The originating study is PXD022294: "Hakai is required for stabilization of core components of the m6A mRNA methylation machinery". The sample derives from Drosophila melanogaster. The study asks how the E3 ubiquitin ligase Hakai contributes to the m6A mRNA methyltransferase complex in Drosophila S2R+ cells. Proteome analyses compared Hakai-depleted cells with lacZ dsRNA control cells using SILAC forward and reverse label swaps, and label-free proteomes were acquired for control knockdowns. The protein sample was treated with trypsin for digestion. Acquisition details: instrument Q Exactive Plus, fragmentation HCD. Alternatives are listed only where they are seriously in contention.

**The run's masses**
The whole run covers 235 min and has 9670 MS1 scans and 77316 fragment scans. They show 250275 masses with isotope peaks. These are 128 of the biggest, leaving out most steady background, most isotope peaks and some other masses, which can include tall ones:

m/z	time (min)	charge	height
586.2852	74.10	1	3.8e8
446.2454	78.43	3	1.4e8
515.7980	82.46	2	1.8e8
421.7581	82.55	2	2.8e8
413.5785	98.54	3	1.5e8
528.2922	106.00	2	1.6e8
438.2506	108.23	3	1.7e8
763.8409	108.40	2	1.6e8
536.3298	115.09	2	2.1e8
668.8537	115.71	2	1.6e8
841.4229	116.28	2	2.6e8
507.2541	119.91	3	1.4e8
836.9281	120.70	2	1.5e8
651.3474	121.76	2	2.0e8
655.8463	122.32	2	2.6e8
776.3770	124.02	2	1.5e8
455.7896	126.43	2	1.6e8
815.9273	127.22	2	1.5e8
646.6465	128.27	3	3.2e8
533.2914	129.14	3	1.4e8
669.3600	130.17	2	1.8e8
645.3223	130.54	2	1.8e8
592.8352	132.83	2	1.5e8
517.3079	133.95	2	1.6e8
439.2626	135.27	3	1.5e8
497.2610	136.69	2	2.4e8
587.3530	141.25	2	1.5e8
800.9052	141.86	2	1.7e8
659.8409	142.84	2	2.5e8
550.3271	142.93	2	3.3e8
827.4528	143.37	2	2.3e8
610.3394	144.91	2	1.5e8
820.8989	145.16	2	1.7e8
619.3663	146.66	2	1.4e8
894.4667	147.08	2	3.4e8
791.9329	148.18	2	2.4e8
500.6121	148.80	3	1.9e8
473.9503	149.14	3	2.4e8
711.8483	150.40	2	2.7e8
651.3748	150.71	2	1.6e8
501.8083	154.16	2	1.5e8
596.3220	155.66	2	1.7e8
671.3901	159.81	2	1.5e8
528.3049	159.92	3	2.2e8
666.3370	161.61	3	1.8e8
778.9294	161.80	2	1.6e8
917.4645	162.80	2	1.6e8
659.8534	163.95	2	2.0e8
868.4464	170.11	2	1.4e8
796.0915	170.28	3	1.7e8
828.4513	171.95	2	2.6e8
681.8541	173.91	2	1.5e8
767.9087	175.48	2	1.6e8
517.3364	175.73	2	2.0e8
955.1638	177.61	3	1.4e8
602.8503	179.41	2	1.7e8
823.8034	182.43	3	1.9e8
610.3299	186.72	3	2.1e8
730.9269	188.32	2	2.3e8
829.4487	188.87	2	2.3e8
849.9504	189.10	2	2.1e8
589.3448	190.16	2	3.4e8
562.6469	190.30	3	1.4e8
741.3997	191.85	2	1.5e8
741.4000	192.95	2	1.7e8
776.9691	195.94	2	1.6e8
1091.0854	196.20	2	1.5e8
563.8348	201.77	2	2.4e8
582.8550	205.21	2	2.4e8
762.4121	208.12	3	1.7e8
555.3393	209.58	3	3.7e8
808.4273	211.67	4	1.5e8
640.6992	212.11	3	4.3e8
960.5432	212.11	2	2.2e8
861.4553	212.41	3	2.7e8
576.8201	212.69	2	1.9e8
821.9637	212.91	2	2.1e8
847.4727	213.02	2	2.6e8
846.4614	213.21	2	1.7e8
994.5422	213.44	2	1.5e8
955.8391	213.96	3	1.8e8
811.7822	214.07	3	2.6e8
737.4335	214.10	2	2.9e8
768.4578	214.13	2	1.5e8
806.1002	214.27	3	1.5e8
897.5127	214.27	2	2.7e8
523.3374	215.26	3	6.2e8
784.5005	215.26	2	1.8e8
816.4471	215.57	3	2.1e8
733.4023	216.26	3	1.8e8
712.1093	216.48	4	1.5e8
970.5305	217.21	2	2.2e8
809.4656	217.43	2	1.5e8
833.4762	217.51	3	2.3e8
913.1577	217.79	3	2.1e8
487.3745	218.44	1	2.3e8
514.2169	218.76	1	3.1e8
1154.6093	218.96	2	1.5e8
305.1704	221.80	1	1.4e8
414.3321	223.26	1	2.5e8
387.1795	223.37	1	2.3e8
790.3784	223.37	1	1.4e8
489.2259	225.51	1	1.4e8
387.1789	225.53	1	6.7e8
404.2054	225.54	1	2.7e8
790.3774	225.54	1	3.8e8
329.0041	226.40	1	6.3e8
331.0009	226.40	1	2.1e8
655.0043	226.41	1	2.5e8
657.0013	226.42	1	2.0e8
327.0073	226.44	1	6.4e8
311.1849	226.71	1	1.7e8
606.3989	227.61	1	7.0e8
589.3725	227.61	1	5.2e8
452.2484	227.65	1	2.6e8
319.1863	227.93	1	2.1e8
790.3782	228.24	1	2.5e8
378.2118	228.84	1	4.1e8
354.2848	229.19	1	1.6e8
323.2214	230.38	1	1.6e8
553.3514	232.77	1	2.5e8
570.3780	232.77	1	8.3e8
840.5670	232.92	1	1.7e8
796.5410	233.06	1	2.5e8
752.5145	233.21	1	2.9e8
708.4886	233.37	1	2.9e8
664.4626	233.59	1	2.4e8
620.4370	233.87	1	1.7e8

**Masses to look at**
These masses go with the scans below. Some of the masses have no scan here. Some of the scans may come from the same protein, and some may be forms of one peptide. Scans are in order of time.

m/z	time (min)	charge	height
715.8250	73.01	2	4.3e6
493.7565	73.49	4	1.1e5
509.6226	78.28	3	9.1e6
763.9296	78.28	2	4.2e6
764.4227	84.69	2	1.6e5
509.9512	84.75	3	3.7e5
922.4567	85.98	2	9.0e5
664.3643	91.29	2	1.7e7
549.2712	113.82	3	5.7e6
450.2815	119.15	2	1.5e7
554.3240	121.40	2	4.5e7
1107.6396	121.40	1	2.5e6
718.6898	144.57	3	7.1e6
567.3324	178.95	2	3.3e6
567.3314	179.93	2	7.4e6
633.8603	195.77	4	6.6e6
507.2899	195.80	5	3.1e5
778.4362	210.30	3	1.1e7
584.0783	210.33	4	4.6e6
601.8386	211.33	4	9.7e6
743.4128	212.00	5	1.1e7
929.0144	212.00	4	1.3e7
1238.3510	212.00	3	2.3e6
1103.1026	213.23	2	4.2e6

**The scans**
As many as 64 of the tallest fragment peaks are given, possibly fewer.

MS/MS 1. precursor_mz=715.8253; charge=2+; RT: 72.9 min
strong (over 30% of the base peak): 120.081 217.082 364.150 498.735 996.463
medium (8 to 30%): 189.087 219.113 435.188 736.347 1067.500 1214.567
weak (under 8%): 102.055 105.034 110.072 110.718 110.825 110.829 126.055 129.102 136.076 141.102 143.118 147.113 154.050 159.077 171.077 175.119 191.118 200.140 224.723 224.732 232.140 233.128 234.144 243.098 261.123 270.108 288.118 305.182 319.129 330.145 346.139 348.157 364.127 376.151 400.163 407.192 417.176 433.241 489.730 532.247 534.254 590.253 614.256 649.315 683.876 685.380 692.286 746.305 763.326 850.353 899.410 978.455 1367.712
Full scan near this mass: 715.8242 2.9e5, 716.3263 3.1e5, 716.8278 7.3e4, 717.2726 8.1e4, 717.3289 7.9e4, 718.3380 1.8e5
Best hit: SEFAPYSSEQASK
Confidence: 99%
From: Isoleucine--tRNA ligase, cytoplasmic (IleRS, Q8MSW0)
Fragment assignments: 147.113: y1; 234.144: y2; 305.182: y3; 433.241: y4; 649.315: y6; 736.347: y7; 899.410: y8; 996.463: y9; 498.735: y9++; 1067.500: y10; 534.254: y10++; 1214.567: y11; 217.082: b2; 364.150: b3; 435.188: b4; 129.102: y1-H2O; 978.455: y9-H2O; 489.730: y9-H2O++; 346.139: b3-H2O; 417.176: b4-H2O; 189.087: a2; 407.192: a4; 159.077: int AS; 191.118: int FA-CO; 219.113: int FA; 233.128: int PY-CO; 261.123: int PY; 330.145: int EFA-H2O; 348.157: int EFA; 692.286: int PYSSEQ; 102.055: Imm-E; 120.081: Imm-F; 136.076: Imm-Y

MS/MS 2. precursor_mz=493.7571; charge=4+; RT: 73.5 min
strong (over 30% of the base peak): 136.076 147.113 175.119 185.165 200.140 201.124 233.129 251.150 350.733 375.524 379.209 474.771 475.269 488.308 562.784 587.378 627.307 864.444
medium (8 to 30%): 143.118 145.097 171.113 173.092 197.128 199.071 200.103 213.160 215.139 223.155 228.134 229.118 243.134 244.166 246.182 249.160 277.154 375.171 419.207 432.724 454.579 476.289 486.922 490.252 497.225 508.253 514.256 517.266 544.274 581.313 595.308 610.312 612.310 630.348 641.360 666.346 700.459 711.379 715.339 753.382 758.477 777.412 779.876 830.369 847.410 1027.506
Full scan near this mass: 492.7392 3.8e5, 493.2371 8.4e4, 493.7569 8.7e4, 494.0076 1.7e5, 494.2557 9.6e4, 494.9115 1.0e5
Best hit: TAIKSEFAPYSSEQASKK
Confidence: 99%
From: Isoleucine--tRNA ligase, cytoplasmic (IleRS, Q8MSW0)
Fragment assignments: 147.113: y1; 145.097: y4+++; 864.444: y8; 432.724: y8++; 1027.506: y9; 514.256: y9++; 562.784: y10++; 375.524: y10+++; 779.876: y14++; 173.092: b2; 630.348: b6; 777.412: b7; 847.410: y8-NH3; 136.076: Imm-Y

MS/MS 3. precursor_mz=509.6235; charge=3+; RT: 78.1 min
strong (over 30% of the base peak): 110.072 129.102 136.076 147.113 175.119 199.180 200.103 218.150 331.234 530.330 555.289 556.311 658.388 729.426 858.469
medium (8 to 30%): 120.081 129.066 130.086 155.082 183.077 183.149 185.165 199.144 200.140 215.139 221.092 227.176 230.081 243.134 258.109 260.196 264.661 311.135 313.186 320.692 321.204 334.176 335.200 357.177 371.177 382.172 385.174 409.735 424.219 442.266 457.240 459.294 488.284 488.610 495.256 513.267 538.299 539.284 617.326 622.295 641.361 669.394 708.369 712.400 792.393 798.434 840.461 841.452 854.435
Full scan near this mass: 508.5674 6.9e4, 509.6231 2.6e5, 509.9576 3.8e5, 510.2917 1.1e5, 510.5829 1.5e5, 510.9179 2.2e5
Best hit: AKQEVLEAQAQLAK
Confidence: 99%
From: Isoleucine--tRNA ligase, cytoplasmic (IleRS, Q8MSW0)
Fragment assignments: 147.113: y1; 218.150: y2; 331.234: y3; 459.294: y4; 530.330: y5; 658.388: y6; 729.426: y7; 858.469: y8; 200.140: b2; 457.240: b4; 556.311: b5; 669.394: b6; 335.200: b6++; 798.434: b7; 129.102: y1-H2O; 130.086: y1-NH3; 442.266: y4-NH3; 641.361: y6-NH3; 712.400: y7-NH3; 840.461: y8-H2O; 538.299: b5-H2O; 539.284: b5-NH3; 200.103: int AQ; 215.139: int LE-CO; 243.134: int LE; 258.109: int QE; 313.186: int AQL; 357.177: int QEV

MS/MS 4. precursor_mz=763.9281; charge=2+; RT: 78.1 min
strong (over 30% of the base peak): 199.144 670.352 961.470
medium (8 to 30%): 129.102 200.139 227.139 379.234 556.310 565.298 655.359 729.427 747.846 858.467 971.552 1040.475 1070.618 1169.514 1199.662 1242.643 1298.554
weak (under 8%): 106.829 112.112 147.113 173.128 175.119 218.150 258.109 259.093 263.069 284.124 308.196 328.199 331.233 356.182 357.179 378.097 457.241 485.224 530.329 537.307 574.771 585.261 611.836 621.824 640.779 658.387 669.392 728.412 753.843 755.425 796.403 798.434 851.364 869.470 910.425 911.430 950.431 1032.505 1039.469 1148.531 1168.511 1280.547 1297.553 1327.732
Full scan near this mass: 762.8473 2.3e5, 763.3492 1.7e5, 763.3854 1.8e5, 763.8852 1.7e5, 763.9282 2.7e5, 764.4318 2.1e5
The same neutral mass as scan 3, at another charge and at about the same time. The peaks in common include that scan's b7, y1, y2, y3, y5, y6, y7 and y8.
Best hit: AKQEVLEAQAQLAK
Confidence: 99%
From: Isoleucine--tRNA ligase, cytoplasmic (IleRS, Q8MSW0)
Fragment assignments: 147.113: y1; 218.150: y2; 331.233: y3; 530.329: y5; 658.387: y6; 729.427: y7; 858.467: y8; 971.552: y9; 1070.618: y10; 1199.662: y11; 1327.732: y12; 728.412: y13++; 200.139: b2; 328.199: b3; 457.241: b4; 556.310: b5; 669.392: b6; 798.434: b7; 869.470: b8; 655.359: b12++; 129.102: y1-H2O; 755.425: prec-NH3++; 357.179: int QEV
Another precursor seems to contribute: DAPPLAPASSGVSNSR, charge 2, m/z 763.38; its peaks: 175.119: y1; 284.124: b3; 565.298: b6; 961.470: y10; 1032.505: y11; 1242.643: y13

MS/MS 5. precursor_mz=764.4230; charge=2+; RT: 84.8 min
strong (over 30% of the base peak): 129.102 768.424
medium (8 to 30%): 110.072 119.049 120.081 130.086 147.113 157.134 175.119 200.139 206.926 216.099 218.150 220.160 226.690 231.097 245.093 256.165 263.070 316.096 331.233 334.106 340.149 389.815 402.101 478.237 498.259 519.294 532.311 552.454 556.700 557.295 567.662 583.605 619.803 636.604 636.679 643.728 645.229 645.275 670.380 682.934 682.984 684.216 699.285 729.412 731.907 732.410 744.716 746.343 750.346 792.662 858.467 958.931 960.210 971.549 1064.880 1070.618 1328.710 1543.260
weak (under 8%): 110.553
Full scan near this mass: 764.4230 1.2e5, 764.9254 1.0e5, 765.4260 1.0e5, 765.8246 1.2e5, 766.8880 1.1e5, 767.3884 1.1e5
Against scan 3, this peptide measures about 0.98 Da heavier. The peaks in common include that scan's b2, y1, y2, y3 and y8. Shifted by that mass: that scan's b5 to 557.295, b6 to 670.380.
Best hit: AKQ[Deamidated]EVLEAQAQLAK
Confidence: 98%
From: Isoleucine--tRNA ligase, cytoplasmic (IleRS, Q8MSW0)
Fragment assignments: 147.113: y1; 218.150: y2; 331.233: y3; 858.467: y8; 971.549: y9; 1070.618: y10; 1328.710: y12; 200.139: b2; 557.295: b5; 670.380: b6; 129.102: y1-H2O; 130.086: y1-NH3

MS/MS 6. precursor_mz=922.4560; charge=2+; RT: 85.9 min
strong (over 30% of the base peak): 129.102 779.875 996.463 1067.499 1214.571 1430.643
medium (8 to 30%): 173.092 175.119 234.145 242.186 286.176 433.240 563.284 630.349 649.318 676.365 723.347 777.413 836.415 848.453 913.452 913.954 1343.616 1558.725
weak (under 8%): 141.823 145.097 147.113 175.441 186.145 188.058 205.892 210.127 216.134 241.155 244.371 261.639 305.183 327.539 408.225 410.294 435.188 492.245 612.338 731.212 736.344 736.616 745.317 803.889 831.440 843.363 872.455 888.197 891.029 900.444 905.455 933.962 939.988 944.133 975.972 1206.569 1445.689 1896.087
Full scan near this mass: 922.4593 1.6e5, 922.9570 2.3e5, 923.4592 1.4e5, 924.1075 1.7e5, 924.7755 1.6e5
Relative to scan 2, this peptide measures about 128.10 Da lighter. The peaks in common include that scan's b2, b6, b7 and y1. Shifted by that mass: scan 2's y8 to 736.344 (y7 here).
Best hit: TAIKSEFAPYSSEQASK
Confidence: 99%
From: Isoleucine--tRNA ligase, cytoplasmic (IleRS, Q8MSW0)
Fragment assignments: 147.113: y1; 234.145: y2; 305.183: y3; 433.240: y4; 649.318: y6; 736.344: y7; 996.463: y9; 1067.499: y10; 1214.571: y11; 1343.616: y12; 1430.643: y13; 1558.725: y14; 779.875: y14++; 836.415: y15++; 173.092: b2; 286.176: b3; 630.349: b6; 777.413: b7; 848.453: b8; 129.102: y1-H2O; 216.134: y2-H2O; 612.338: b6-H2O; 145.097: a2; 913.452: prec-H2O++; 913.954: prec-NH3++; 242.186: int IK; 435.188: int SEFA; 492.245: int KSEF

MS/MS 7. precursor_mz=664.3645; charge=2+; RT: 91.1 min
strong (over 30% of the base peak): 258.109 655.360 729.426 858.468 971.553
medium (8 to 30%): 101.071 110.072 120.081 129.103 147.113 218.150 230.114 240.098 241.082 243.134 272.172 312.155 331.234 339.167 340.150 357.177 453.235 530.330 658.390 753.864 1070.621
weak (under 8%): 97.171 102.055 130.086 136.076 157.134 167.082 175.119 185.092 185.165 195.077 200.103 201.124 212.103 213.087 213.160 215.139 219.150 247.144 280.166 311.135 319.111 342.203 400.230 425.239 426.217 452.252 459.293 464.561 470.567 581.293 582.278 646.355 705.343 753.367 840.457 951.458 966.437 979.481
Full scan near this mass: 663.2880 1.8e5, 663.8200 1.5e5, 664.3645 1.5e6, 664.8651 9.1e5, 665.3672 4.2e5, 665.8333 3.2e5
Compared with scan 4, this peptide measures about 199.13 Da lighter. The peaks in common include scan 4's y2, y3, y5, y6, y7, y8, y9 and y10. Moved by the same mass: scan 4's b4 to 258.109 (b2 here), b5 to 357.177 (b3 here).
Best hit: QEVLEAQAQLAK
Confidence: 99%
From: Isoleucine--tRNA ligase, cytoplasmic (IleRS, Q8MSW0)
Fragment assignments: 147.113: y1; 218.150: y2; 331.234: y3; 459.293: y4; 530.330: y5; 658.390: y6; 729.426: y7; 858.468: y8; 971.553: y9; 1070.621: y10; 258.109: b2; 357.177: b3; 129.103: y1-H2O; 130.086: y1-NH3; 201.124: y2-NH3; 840.457: y8-H2O; 240.098: b2-H2O; 241.082: b2-NH3; 339.167: b3-H2O; 340.150: b3-NH3; 452.252: b4-H2O; 453.235: b4-NH3; 581.293: b5-H2O; 582.278: b5-NH3; 979.481: b9-H2O; 101.071: a1; 230.114: a2; 655.360: prec-H2O++; 185.165: int VL-CO; 200.103: int AQ; 213.160: int VL; 215.139: int LE-CO; 243.134: int LE; 342.203: int EVL; 102.055: Imm-E

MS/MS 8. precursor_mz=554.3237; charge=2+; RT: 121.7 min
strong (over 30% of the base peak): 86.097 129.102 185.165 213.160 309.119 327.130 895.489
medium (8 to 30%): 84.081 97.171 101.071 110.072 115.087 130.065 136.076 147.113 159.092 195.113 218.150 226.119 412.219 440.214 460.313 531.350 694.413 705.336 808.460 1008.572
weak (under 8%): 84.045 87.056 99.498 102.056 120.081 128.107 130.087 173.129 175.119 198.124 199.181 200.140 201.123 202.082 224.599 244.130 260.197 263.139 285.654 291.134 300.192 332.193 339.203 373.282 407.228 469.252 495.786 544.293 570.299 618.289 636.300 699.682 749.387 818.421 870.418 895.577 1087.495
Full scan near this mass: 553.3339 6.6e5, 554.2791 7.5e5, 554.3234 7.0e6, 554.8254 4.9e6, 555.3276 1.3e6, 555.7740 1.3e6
Best hit: VLSNYASIIK
Confidence: 99%
From: Isoleucine--tRNA ligase, cytoplasmic (IleRS, Q8MSW0)
Fragment assignments: 147.113: y1; 260.197: y2; 373.282: y3; 460.313: y4; 531.350: y5; 694.413: y6; 808.460: y7; 895.489: y8; 1008.572: y9; 213.160: b2; 300.192: b3; 129.102: y1-H2O; 130.087: y1-NH3; 495.786: y9-H2O++; 185.165: a2; 173.129: int LS-CO; 201.123: int LS; 202.082: int SN; 84.081: Imm-K-NH3; 86.097: Imm-L/I; 87.056: Imm-N; 136.076: Imm-Y

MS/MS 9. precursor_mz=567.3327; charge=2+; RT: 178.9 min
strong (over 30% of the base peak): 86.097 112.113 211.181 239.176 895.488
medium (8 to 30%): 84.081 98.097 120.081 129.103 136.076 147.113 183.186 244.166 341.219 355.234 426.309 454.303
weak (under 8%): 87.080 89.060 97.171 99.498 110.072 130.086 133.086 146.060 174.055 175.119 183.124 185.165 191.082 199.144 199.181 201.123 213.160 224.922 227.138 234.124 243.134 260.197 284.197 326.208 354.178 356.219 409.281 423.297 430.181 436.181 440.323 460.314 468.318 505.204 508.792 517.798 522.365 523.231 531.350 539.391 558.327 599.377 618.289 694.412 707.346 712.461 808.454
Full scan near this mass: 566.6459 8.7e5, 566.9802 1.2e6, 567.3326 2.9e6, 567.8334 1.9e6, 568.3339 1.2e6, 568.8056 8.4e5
Relative to scan 8, this peptide measures about 26.02 Da heavier. Shared peaks include that scan's y1, y2, y4, y5, y6, y7 and y8. Moved by the same mass: that scan's b2 to 239.176, b3 to 326.208.
Best hit: [Delta:H(2)C(2)]-VLSNYASIIK
Confidence: 80%
From: Isoleucine--tRNA ligase, cytoplasmic (IleRS, Q8MSW0), if the peptide is right
Fragment assignments: 147.113: y1; 260.197: y2; 460.314: y4; 531.350: y5; 694.412: y6; 808.454: y7; 895.488: y8; 239.176: b2; 326.208: b3; 129.103: y1-H2O; 130.086: y1-NH3; 98.097: a1; 211.181: a2; 558.327: prec-H2O++; 201.123: int LS; 436.181: int SNYA; 84.081: Imm-K-NH3; 86.097: Imm-L/I; 136.076: Imm-Y

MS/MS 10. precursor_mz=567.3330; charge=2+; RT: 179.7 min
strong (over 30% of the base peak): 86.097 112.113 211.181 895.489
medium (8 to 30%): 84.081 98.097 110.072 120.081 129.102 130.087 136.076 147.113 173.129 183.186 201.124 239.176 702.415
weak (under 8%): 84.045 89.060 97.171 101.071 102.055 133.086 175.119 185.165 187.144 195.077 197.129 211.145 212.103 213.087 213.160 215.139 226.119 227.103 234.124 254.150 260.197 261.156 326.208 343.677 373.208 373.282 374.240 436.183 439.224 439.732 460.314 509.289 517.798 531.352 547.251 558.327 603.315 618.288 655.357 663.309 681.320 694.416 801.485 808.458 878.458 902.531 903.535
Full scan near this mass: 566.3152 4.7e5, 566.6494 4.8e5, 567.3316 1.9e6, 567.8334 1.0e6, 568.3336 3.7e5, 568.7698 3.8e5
Against scan 8, the neutral mass is about 26.02 Da heavier. Shared peaks include scan 8's y1, y2, y3, y4, y5, y6, y7 and y8. Moved by the same mass: scan 8's b2 to 239.176, b3 to 326.208.
Best hit: [Delta:H(2)C(2)]-VLSNYASIIK
Confidence: 75%
From: Isoleucine--tRNA ligase, cytoplasmic (IleRS, Q8MSW0), if the peptide is right
Fragment assignments: 147.113: y1; 260.197: y2; 373.282: y3; 460.314: y4; 531.352: y5; 694.416: y6; 808.458: y7; 895.489: y8; 239.176: b2; 326.208: b3; 603.315: b5; 129.102: y1-H2O; 130.087: y1-NH3; 878.458: y8-NH3; 439.732: y8-NH3++; 98.097: a1; 211.181: a2; 558.327: prec-H2O++; 173.129: int LS-CO; 201.124: int LS; 436.183: int SNYA; 84.081: Imm-K-NH3; 86.097: Imm-L/I; 136.076: Imm-Y

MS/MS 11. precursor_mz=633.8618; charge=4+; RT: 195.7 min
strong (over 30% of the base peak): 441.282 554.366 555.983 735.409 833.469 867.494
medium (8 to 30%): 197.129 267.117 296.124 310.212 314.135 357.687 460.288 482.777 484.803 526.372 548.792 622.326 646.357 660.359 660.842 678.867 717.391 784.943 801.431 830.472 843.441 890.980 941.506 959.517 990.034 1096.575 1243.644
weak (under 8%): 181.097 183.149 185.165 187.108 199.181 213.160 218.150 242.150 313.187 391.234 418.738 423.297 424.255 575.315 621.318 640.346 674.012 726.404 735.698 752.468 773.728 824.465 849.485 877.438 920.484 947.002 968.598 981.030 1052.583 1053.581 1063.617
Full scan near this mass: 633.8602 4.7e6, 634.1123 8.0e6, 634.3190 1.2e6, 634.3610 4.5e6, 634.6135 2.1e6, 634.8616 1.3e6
Best hit: KAQLIPTDPVLIFHELAADNKAK
Confidence: 99%
From: Isoleucine--tRNA ligase, cytoplasmic (IleRS, Q8MSW0)
Fragment assignments: 218.150: y2; 460.288: y4; 575.315: y5; 646.357: y6; 717.391: y7; 830.472: y8; 959.517: y9; 1096.575: y10; 548.792: y10++; 1243.644: y11; 622.326: y11++; 678.867: y12++; 735.409: y13++; 784.943: y14++; 833.469: y15++; 555.983: y15+++; 890.980: y16++; 941.506: y17++; 990.034: y18++; 660.359: y18+++; 441.282: b4; 554.366: b5; 752.468: b7; 867.494: b8; 482.777: b9++; 1063.617: b10; 726.404: y13-H2O++; 824.465: y15-H2O++; 981.030: y18-H2O++; 424.255: b4-NH3; 849.485: b8-H2O; 526.372: a5; 185.165: int VL-CO; 197.129: int PV; 213.160: int VL; 242.150: int QL; 296.124: int PTD-H2O; 310.212: int PVL; 313.187: int AQL; 314.135: int PTD; 423.297: int PVLI

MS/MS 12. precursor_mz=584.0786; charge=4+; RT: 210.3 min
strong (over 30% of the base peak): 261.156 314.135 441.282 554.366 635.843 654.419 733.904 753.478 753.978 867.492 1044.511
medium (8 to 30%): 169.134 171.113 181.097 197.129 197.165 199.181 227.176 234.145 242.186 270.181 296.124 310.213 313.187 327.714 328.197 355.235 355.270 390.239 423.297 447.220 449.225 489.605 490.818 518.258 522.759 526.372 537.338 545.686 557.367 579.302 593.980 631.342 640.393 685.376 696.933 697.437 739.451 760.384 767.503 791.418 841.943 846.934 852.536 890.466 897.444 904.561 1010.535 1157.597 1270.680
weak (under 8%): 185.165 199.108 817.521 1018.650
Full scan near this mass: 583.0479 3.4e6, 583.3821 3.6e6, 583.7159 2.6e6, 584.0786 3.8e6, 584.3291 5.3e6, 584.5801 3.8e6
Against scan 11, this peptide measures about 199.13 Da lighter. The peaks in common include scan 11's b4, b5 and b8. Shifted by that mass: that scan's y4 to 261.156 (y2 here), y6 to 447.220 (y4 here), y7 to 518.258 (y5 here), y8 to 631.342 (y6 here), y9 to 760.384 (y7 here).
Best hit: KAQLIPTDPVLIFHELAADNK
Confidence: 99%
From: Isoleucine--tRNA ligase, cytoplasmic (IleRS, Q8MSW0)
Fragment assignments: 261.156: y2; 447.220: y4; 518.258: y5; 631.342: y6; 760.384: y7; 897.444: y8; 449.225: y8++; 1044.511: y9; 522.759: y9++; 1157.597: y10; 579.302: y10++; 1270.680: y11; 635.843: y11++; 685.376: y12++; 733.904: y13++; 489.605: y13+++; 791.418: y14++; 841.943: y15++; 890.466: y16++; 593.980: y16+++; 328.197: b3; 441.282: b4; 554.366: b5; 867.492: b8; 537.338: b5-NH3; 526.372: a5; 169.134: int PV-CO; 171.113: int PT-CO; 181.097: int PT-H2O; 197.129: int PV; 199.108: int PT; 199.181: int LI-CO; 227.176: int LI; 296.124: int PTD-H2O; 310.213: int PVL; 313.187: int AQL; 314.135: int PTD; 355.235: int QLI; 423.297: int PVLI

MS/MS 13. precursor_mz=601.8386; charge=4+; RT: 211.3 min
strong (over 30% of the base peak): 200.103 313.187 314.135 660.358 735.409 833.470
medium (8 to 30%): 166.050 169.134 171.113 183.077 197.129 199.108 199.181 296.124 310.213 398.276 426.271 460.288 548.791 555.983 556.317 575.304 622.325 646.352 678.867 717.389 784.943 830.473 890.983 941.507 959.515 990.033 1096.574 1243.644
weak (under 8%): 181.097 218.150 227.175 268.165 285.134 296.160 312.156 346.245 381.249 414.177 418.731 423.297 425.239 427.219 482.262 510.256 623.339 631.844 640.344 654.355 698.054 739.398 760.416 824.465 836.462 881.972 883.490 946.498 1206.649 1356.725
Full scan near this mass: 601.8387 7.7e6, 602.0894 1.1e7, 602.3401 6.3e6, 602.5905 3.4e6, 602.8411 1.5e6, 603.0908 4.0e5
Compared with scan 11, this peptide measures about 128.09 Da lighter. Recurring here: that scan's y13++, y14++, y15++, y15+++, y16++, y17++, y18++ and y18+++. Moved by the same mass: scan 11's b4 to 313.187 (b3 here), b5 to 426.271 (b4 here), b8 to 739.398 (b7 here).
Best hit: AQLIPTDPVLIFHELAADNKAK
Confidence: 99%
From: Isoleucine--tRNA ligase, cytoplasmic (IleRS, Q8MSW0)
Fragment assignments: 218.150: y2; 346.245: y3; 460.288: y4; 646.352: y6; 717.389: y7; 830.473: y8; 959.515: y9; 1096.574: y10; 548.791: y10++; 1243.644: y11; 622.325: y11++; 1356.725: y12; 678.867: y12++; 735.409: y13++; 784.943: y14++; 833.470: y15++; 555.983: y15+++; 890.983: y16++; 941.507: y17++; 990.033: y18++; 660.358: y18+++; 698.054: y19+++; 200.103: b2; 313.187: b3; 426.271: b4; 739.398: b7; 824.465: y15-H2O++; 881.972: y16-H2O++; 183.077: b2-NH3; 296.160: b3-NH3; 398.276: a4; 169.134: int PV-CO; 171.113: int PT-CO; 181.097: int PT-H2O; 197.129: int PV; 199.108: int PT; 199.181: int LI-CO; 227.175: int LI; 285.134: int FH; 296.124: int PTD-H2O; 310.213: int PVL; 312.156: int DPV; 314.135: int PTD; 414.177: int FHE; 423.297: int PVLI; 425.239: int DPVL; 427.219: int IPTD; 510.256: int PTDPV; 623.339: int PTDPVL; 556.317: y15+++ isotope

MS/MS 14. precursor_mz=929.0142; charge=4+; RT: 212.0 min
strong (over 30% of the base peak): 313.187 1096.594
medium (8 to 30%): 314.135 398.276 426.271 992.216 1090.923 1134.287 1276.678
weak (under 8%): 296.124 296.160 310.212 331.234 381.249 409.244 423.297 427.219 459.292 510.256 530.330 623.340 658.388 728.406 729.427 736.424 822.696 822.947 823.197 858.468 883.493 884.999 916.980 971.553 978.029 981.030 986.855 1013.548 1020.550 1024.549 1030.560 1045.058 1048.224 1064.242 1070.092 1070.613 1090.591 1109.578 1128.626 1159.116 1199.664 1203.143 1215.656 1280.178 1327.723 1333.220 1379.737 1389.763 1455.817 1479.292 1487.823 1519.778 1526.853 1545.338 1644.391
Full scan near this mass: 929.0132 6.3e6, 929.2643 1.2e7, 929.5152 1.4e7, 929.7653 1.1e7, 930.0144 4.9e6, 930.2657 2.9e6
Compared with scan 13, the neutral mass is about 1308.70 Da heavier. The peaks in common include that scan's b3 and b4. Shifted by that mass, divided by the ion's charge: scan 13's y2 to 1526.853 (y14 here), y10++ to 1203.143 (y22++ here), y11++ to 1276.678 (y23++ here), y12++ to 1333.220 (y24++ here), y13++ to 1389.763 (y25++ here).
Best hit: AQLIPTDPVLIFHELAADNKAKQEVLEAQAQLAK
Confidence: 99%
From: Isoleucine--tRNA ligase, cytoplasmic (IleRS, Q8MSW0)
Fragment assignments: 331.234: y3; 459.292: y4; 530.330: y5; 658.388: y6; 729.427: y7; 858.468: y8; 971.553: y9; 1070.613: y10; 1199.664: y11; 1327.723: y12; 1455.817: y13; 728.406: y13++; 1526.853: y14; 884.999: y16++; 978.029: y18++; 1013.548: y19++; 1070.092: y20++; 1203.143: y22++; 1276.678: y23++; 1333.220: y24++; 1389.763: y25++; 1487.823: y27++; 992.216: y27+++; 1545.338: y28++; 1030.560: y28+++; 1064.242: y29+++; 1644.391: y30++; 1096.594: y30+++; 1134.287: y31+++; 313.187: b3; 426.271: b4; 296.160: b3-NH3; 409.244: b4-NH3; 398.276: a4; 296.124: int PTD-H2O; 310.212: int PVL; 314.135: int PTD; 423.297: int PVLI; 427.219: int IPTD; 510.256: int PTDPV; 623.340: int PTDPVL

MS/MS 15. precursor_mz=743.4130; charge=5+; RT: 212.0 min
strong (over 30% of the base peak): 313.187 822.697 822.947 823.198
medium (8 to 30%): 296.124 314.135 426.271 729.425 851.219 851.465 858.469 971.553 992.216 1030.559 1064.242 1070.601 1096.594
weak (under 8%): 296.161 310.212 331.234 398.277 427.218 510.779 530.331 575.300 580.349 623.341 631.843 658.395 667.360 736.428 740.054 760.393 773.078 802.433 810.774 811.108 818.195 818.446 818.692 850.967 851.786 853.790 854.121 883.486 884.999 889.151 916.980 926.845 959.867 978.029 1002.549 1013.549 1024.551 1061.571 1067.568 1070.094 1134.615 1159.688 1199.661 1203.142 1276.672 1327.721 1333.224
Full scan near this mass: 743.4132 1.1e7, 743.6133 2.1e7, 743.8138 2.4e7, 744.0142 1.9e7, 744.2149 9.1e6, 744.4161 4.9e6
The same neutral mass as scan 14, in a different charge state and at about the same time. Shared peaks include scan 14's y20++, y22++, y23++, y24++, y27+++, y28+++, y29+++ and y30+++.
Best hit: AQLIPTDPVLIFHELAADNKAKQEVLEAQAQLAK
Confidence: 99%
From: Isoleucine--tRNA ligase, cytoplasmic (IleRS, Q8MSW0)
Fragment assignments: 331.234: y3; 530.331: y5; 658.395: y6; 729.425: y7; 858.469: y8; 971.553: y9; 1199.661: y11; 1327.721: y12; 884.999: y16++; 978.029: y18++; 1013.549: y19++; 1070.094: y20++; 1134.615: y21++; 1203.142: y22++; 802.433: y22+++; 1276.672: y23++; 1333.224: y24++; 889.151: y24+++; 926.845: y25+++; 959.867: y26+++; 992.216: y27+++; 1030.559: y28+++; 1064.242: y29+++; 1096.594: y30+++; 313.187: b3; 426.271: b4; 1061.571: y20-NH3++; 296.161: b3-NH3; 818.446: b8-H2O; 398.277: a4; 296.124: int PTD-H2O; 310.212: int PVL; 314.135: int PTD; 427.218: int IPTD; 623.341: int PTDPVL; 1070.601: y20++ isotope

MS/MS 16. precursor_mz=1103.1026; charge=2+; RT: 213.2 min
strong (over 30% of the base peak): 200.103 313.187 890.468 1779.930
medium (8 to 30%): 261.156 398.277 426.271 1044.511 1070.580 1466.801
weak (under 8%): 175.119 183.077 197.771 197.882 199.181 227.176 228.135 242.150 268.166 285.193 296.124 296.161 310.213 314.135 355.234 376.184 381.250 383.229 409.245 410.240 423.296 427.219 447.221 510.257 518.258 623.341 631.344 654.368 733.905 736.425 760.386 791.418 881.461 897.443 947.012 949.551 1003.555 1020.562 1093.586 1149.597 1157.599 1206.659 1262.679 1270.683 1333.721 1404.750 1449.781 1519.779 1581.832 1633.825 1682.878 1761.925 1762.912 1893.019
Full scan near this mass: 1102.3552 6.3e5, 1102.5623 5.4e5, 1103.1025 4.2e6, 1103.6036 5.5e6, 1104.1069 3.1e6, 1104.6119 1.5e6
Compared with scan 12, the neutral mass is about 128.09 Da lighter. Shared peaks include that scan's y7, y8, y9, y10, y11, y13++, y14++ and y16++. Moved by the same mass: scan 12's b3 to 200.103 (b2 here), b4 to 313.187 (b3 here), b5 to 426.271 (b4 here).
Best hit: AQLIPTDPVLIFHELAADNK
Confidence: 99%
From: Isoleucine--tRNA ligase, cytoplasmic (IleRS, Q8MSW0)
Fragment assignments: 261.156: y2; 376.184: y3; 447.221: y4; 518.258: y5; 631.344: y6; 760.386: y7; 897.443: y8; 1044.511: y9; 1157.599: y10; 1270.683: y11; 1466.801: y13; 733.905: y13++; 1581.832: y14; 791.418: y14++; 1682.878: y15; 1779.930: y16; 890.468: y16++; 1893.019: y17; 947.012: y17++; 1003.555: y18++; 200.103: b2; 313.187: b3; 426.271: b4; 1449.781: y13-NH3; 1761.925: y16-H2O; 1762.912: y16-NH3; 881.461: y16-H2O++; 183.077: b2-NH3; 296.161: b3-NH3; 409.245: b4-NH3; 285.193: a3; 398.277: a4; 199.181: int LI-CO; 227.176: int LI; 242.150: int QL; 296.124: int PTD-H2O; 310.213: int PVL; 314.135: int PTD; 355.234: int QLI; 423.296: int PVLI; 427.219: int IPTD; 510.257: int PTDPV; 623.341: int PTDPVL

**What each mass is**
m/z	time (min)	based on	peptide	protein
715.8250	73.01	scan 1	SEFAPYSSEQASK	IleRS
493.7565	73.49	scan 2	TAIKSEFAPYSSEQASKK	IleRS
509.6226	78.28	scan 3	AKQEVLEAQAQLAK	IleRS
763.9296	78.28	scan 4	AKQEVLEAQAQLAK	IleRS
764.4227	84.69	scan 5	AKQ[Deamidated]EVLEAQAQLAK	IleRS
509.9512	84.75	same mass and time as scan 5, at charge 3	AKQ[Deamidated]EVLEAQAQLAK	IleRS
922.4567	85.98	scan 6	TAIKSEFAPYSSEQASK	IleRS
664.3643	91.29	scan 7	QEVLEAQAQLAK	IleRS
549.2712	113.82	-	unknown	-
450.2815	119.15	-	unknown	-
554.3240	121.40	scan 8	VLSNYASIIK	IleRS
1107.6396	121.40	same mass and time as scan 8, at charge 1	VLSNYASIIK	IleRS
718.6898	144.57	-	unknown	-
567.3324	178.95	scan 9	[Delta:H(2)C(2)]-VLSNYASIIK (uncertain)	IleRS, if the peptide is right
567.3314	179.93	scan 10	[Delta:H(2)C(2)]-VLSNYASIIK (uncertain)	IleRS, if the peptide is right
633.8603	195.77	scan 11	KAQLIPTDPVLIFHELAADNKAK	IleRS
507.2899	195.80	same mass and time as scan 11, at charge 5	KAQLIPTDPVLIFHELAADNKAK	IleRS
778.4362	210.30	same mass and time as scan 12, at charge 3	KAQLIPTDPVLIFHELAADNK	IleRS
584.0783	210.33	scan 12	KAQLIPTDPVLIFHELAADNK	IleRS
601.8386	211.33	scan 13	AQLIPTDPVLIFHELAADNKAK	IleRS
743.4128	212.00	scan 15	AQLIPTDPVLIFHELAADNKAKQEVLEAQAQLAK	IleRS
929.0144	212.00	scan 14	AQLIPTDPVLIFHELAADNKAKQEVLEAQAQLAK	IleRS
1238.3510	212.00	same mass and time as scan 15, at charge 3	AQLIPTDPVLIFHELAADNKAKQEVLEAQAQLAK	IleRS
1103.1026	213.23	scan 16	AQLIPTDPVLIFHELAADNK	IleRS

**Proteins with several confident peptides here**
- Scans 1, 2, 3, 4, 5, 6, 7, 8, 11, 12, 13, 14, 15 and 16: 11 peptides of Isoleucine--tRNA ligase, cytoplasmic (IleRS, Q8MSW0). These scans cover residues 1012-1074 of its 1229 residues. Scans 9 and 10 may belong here too.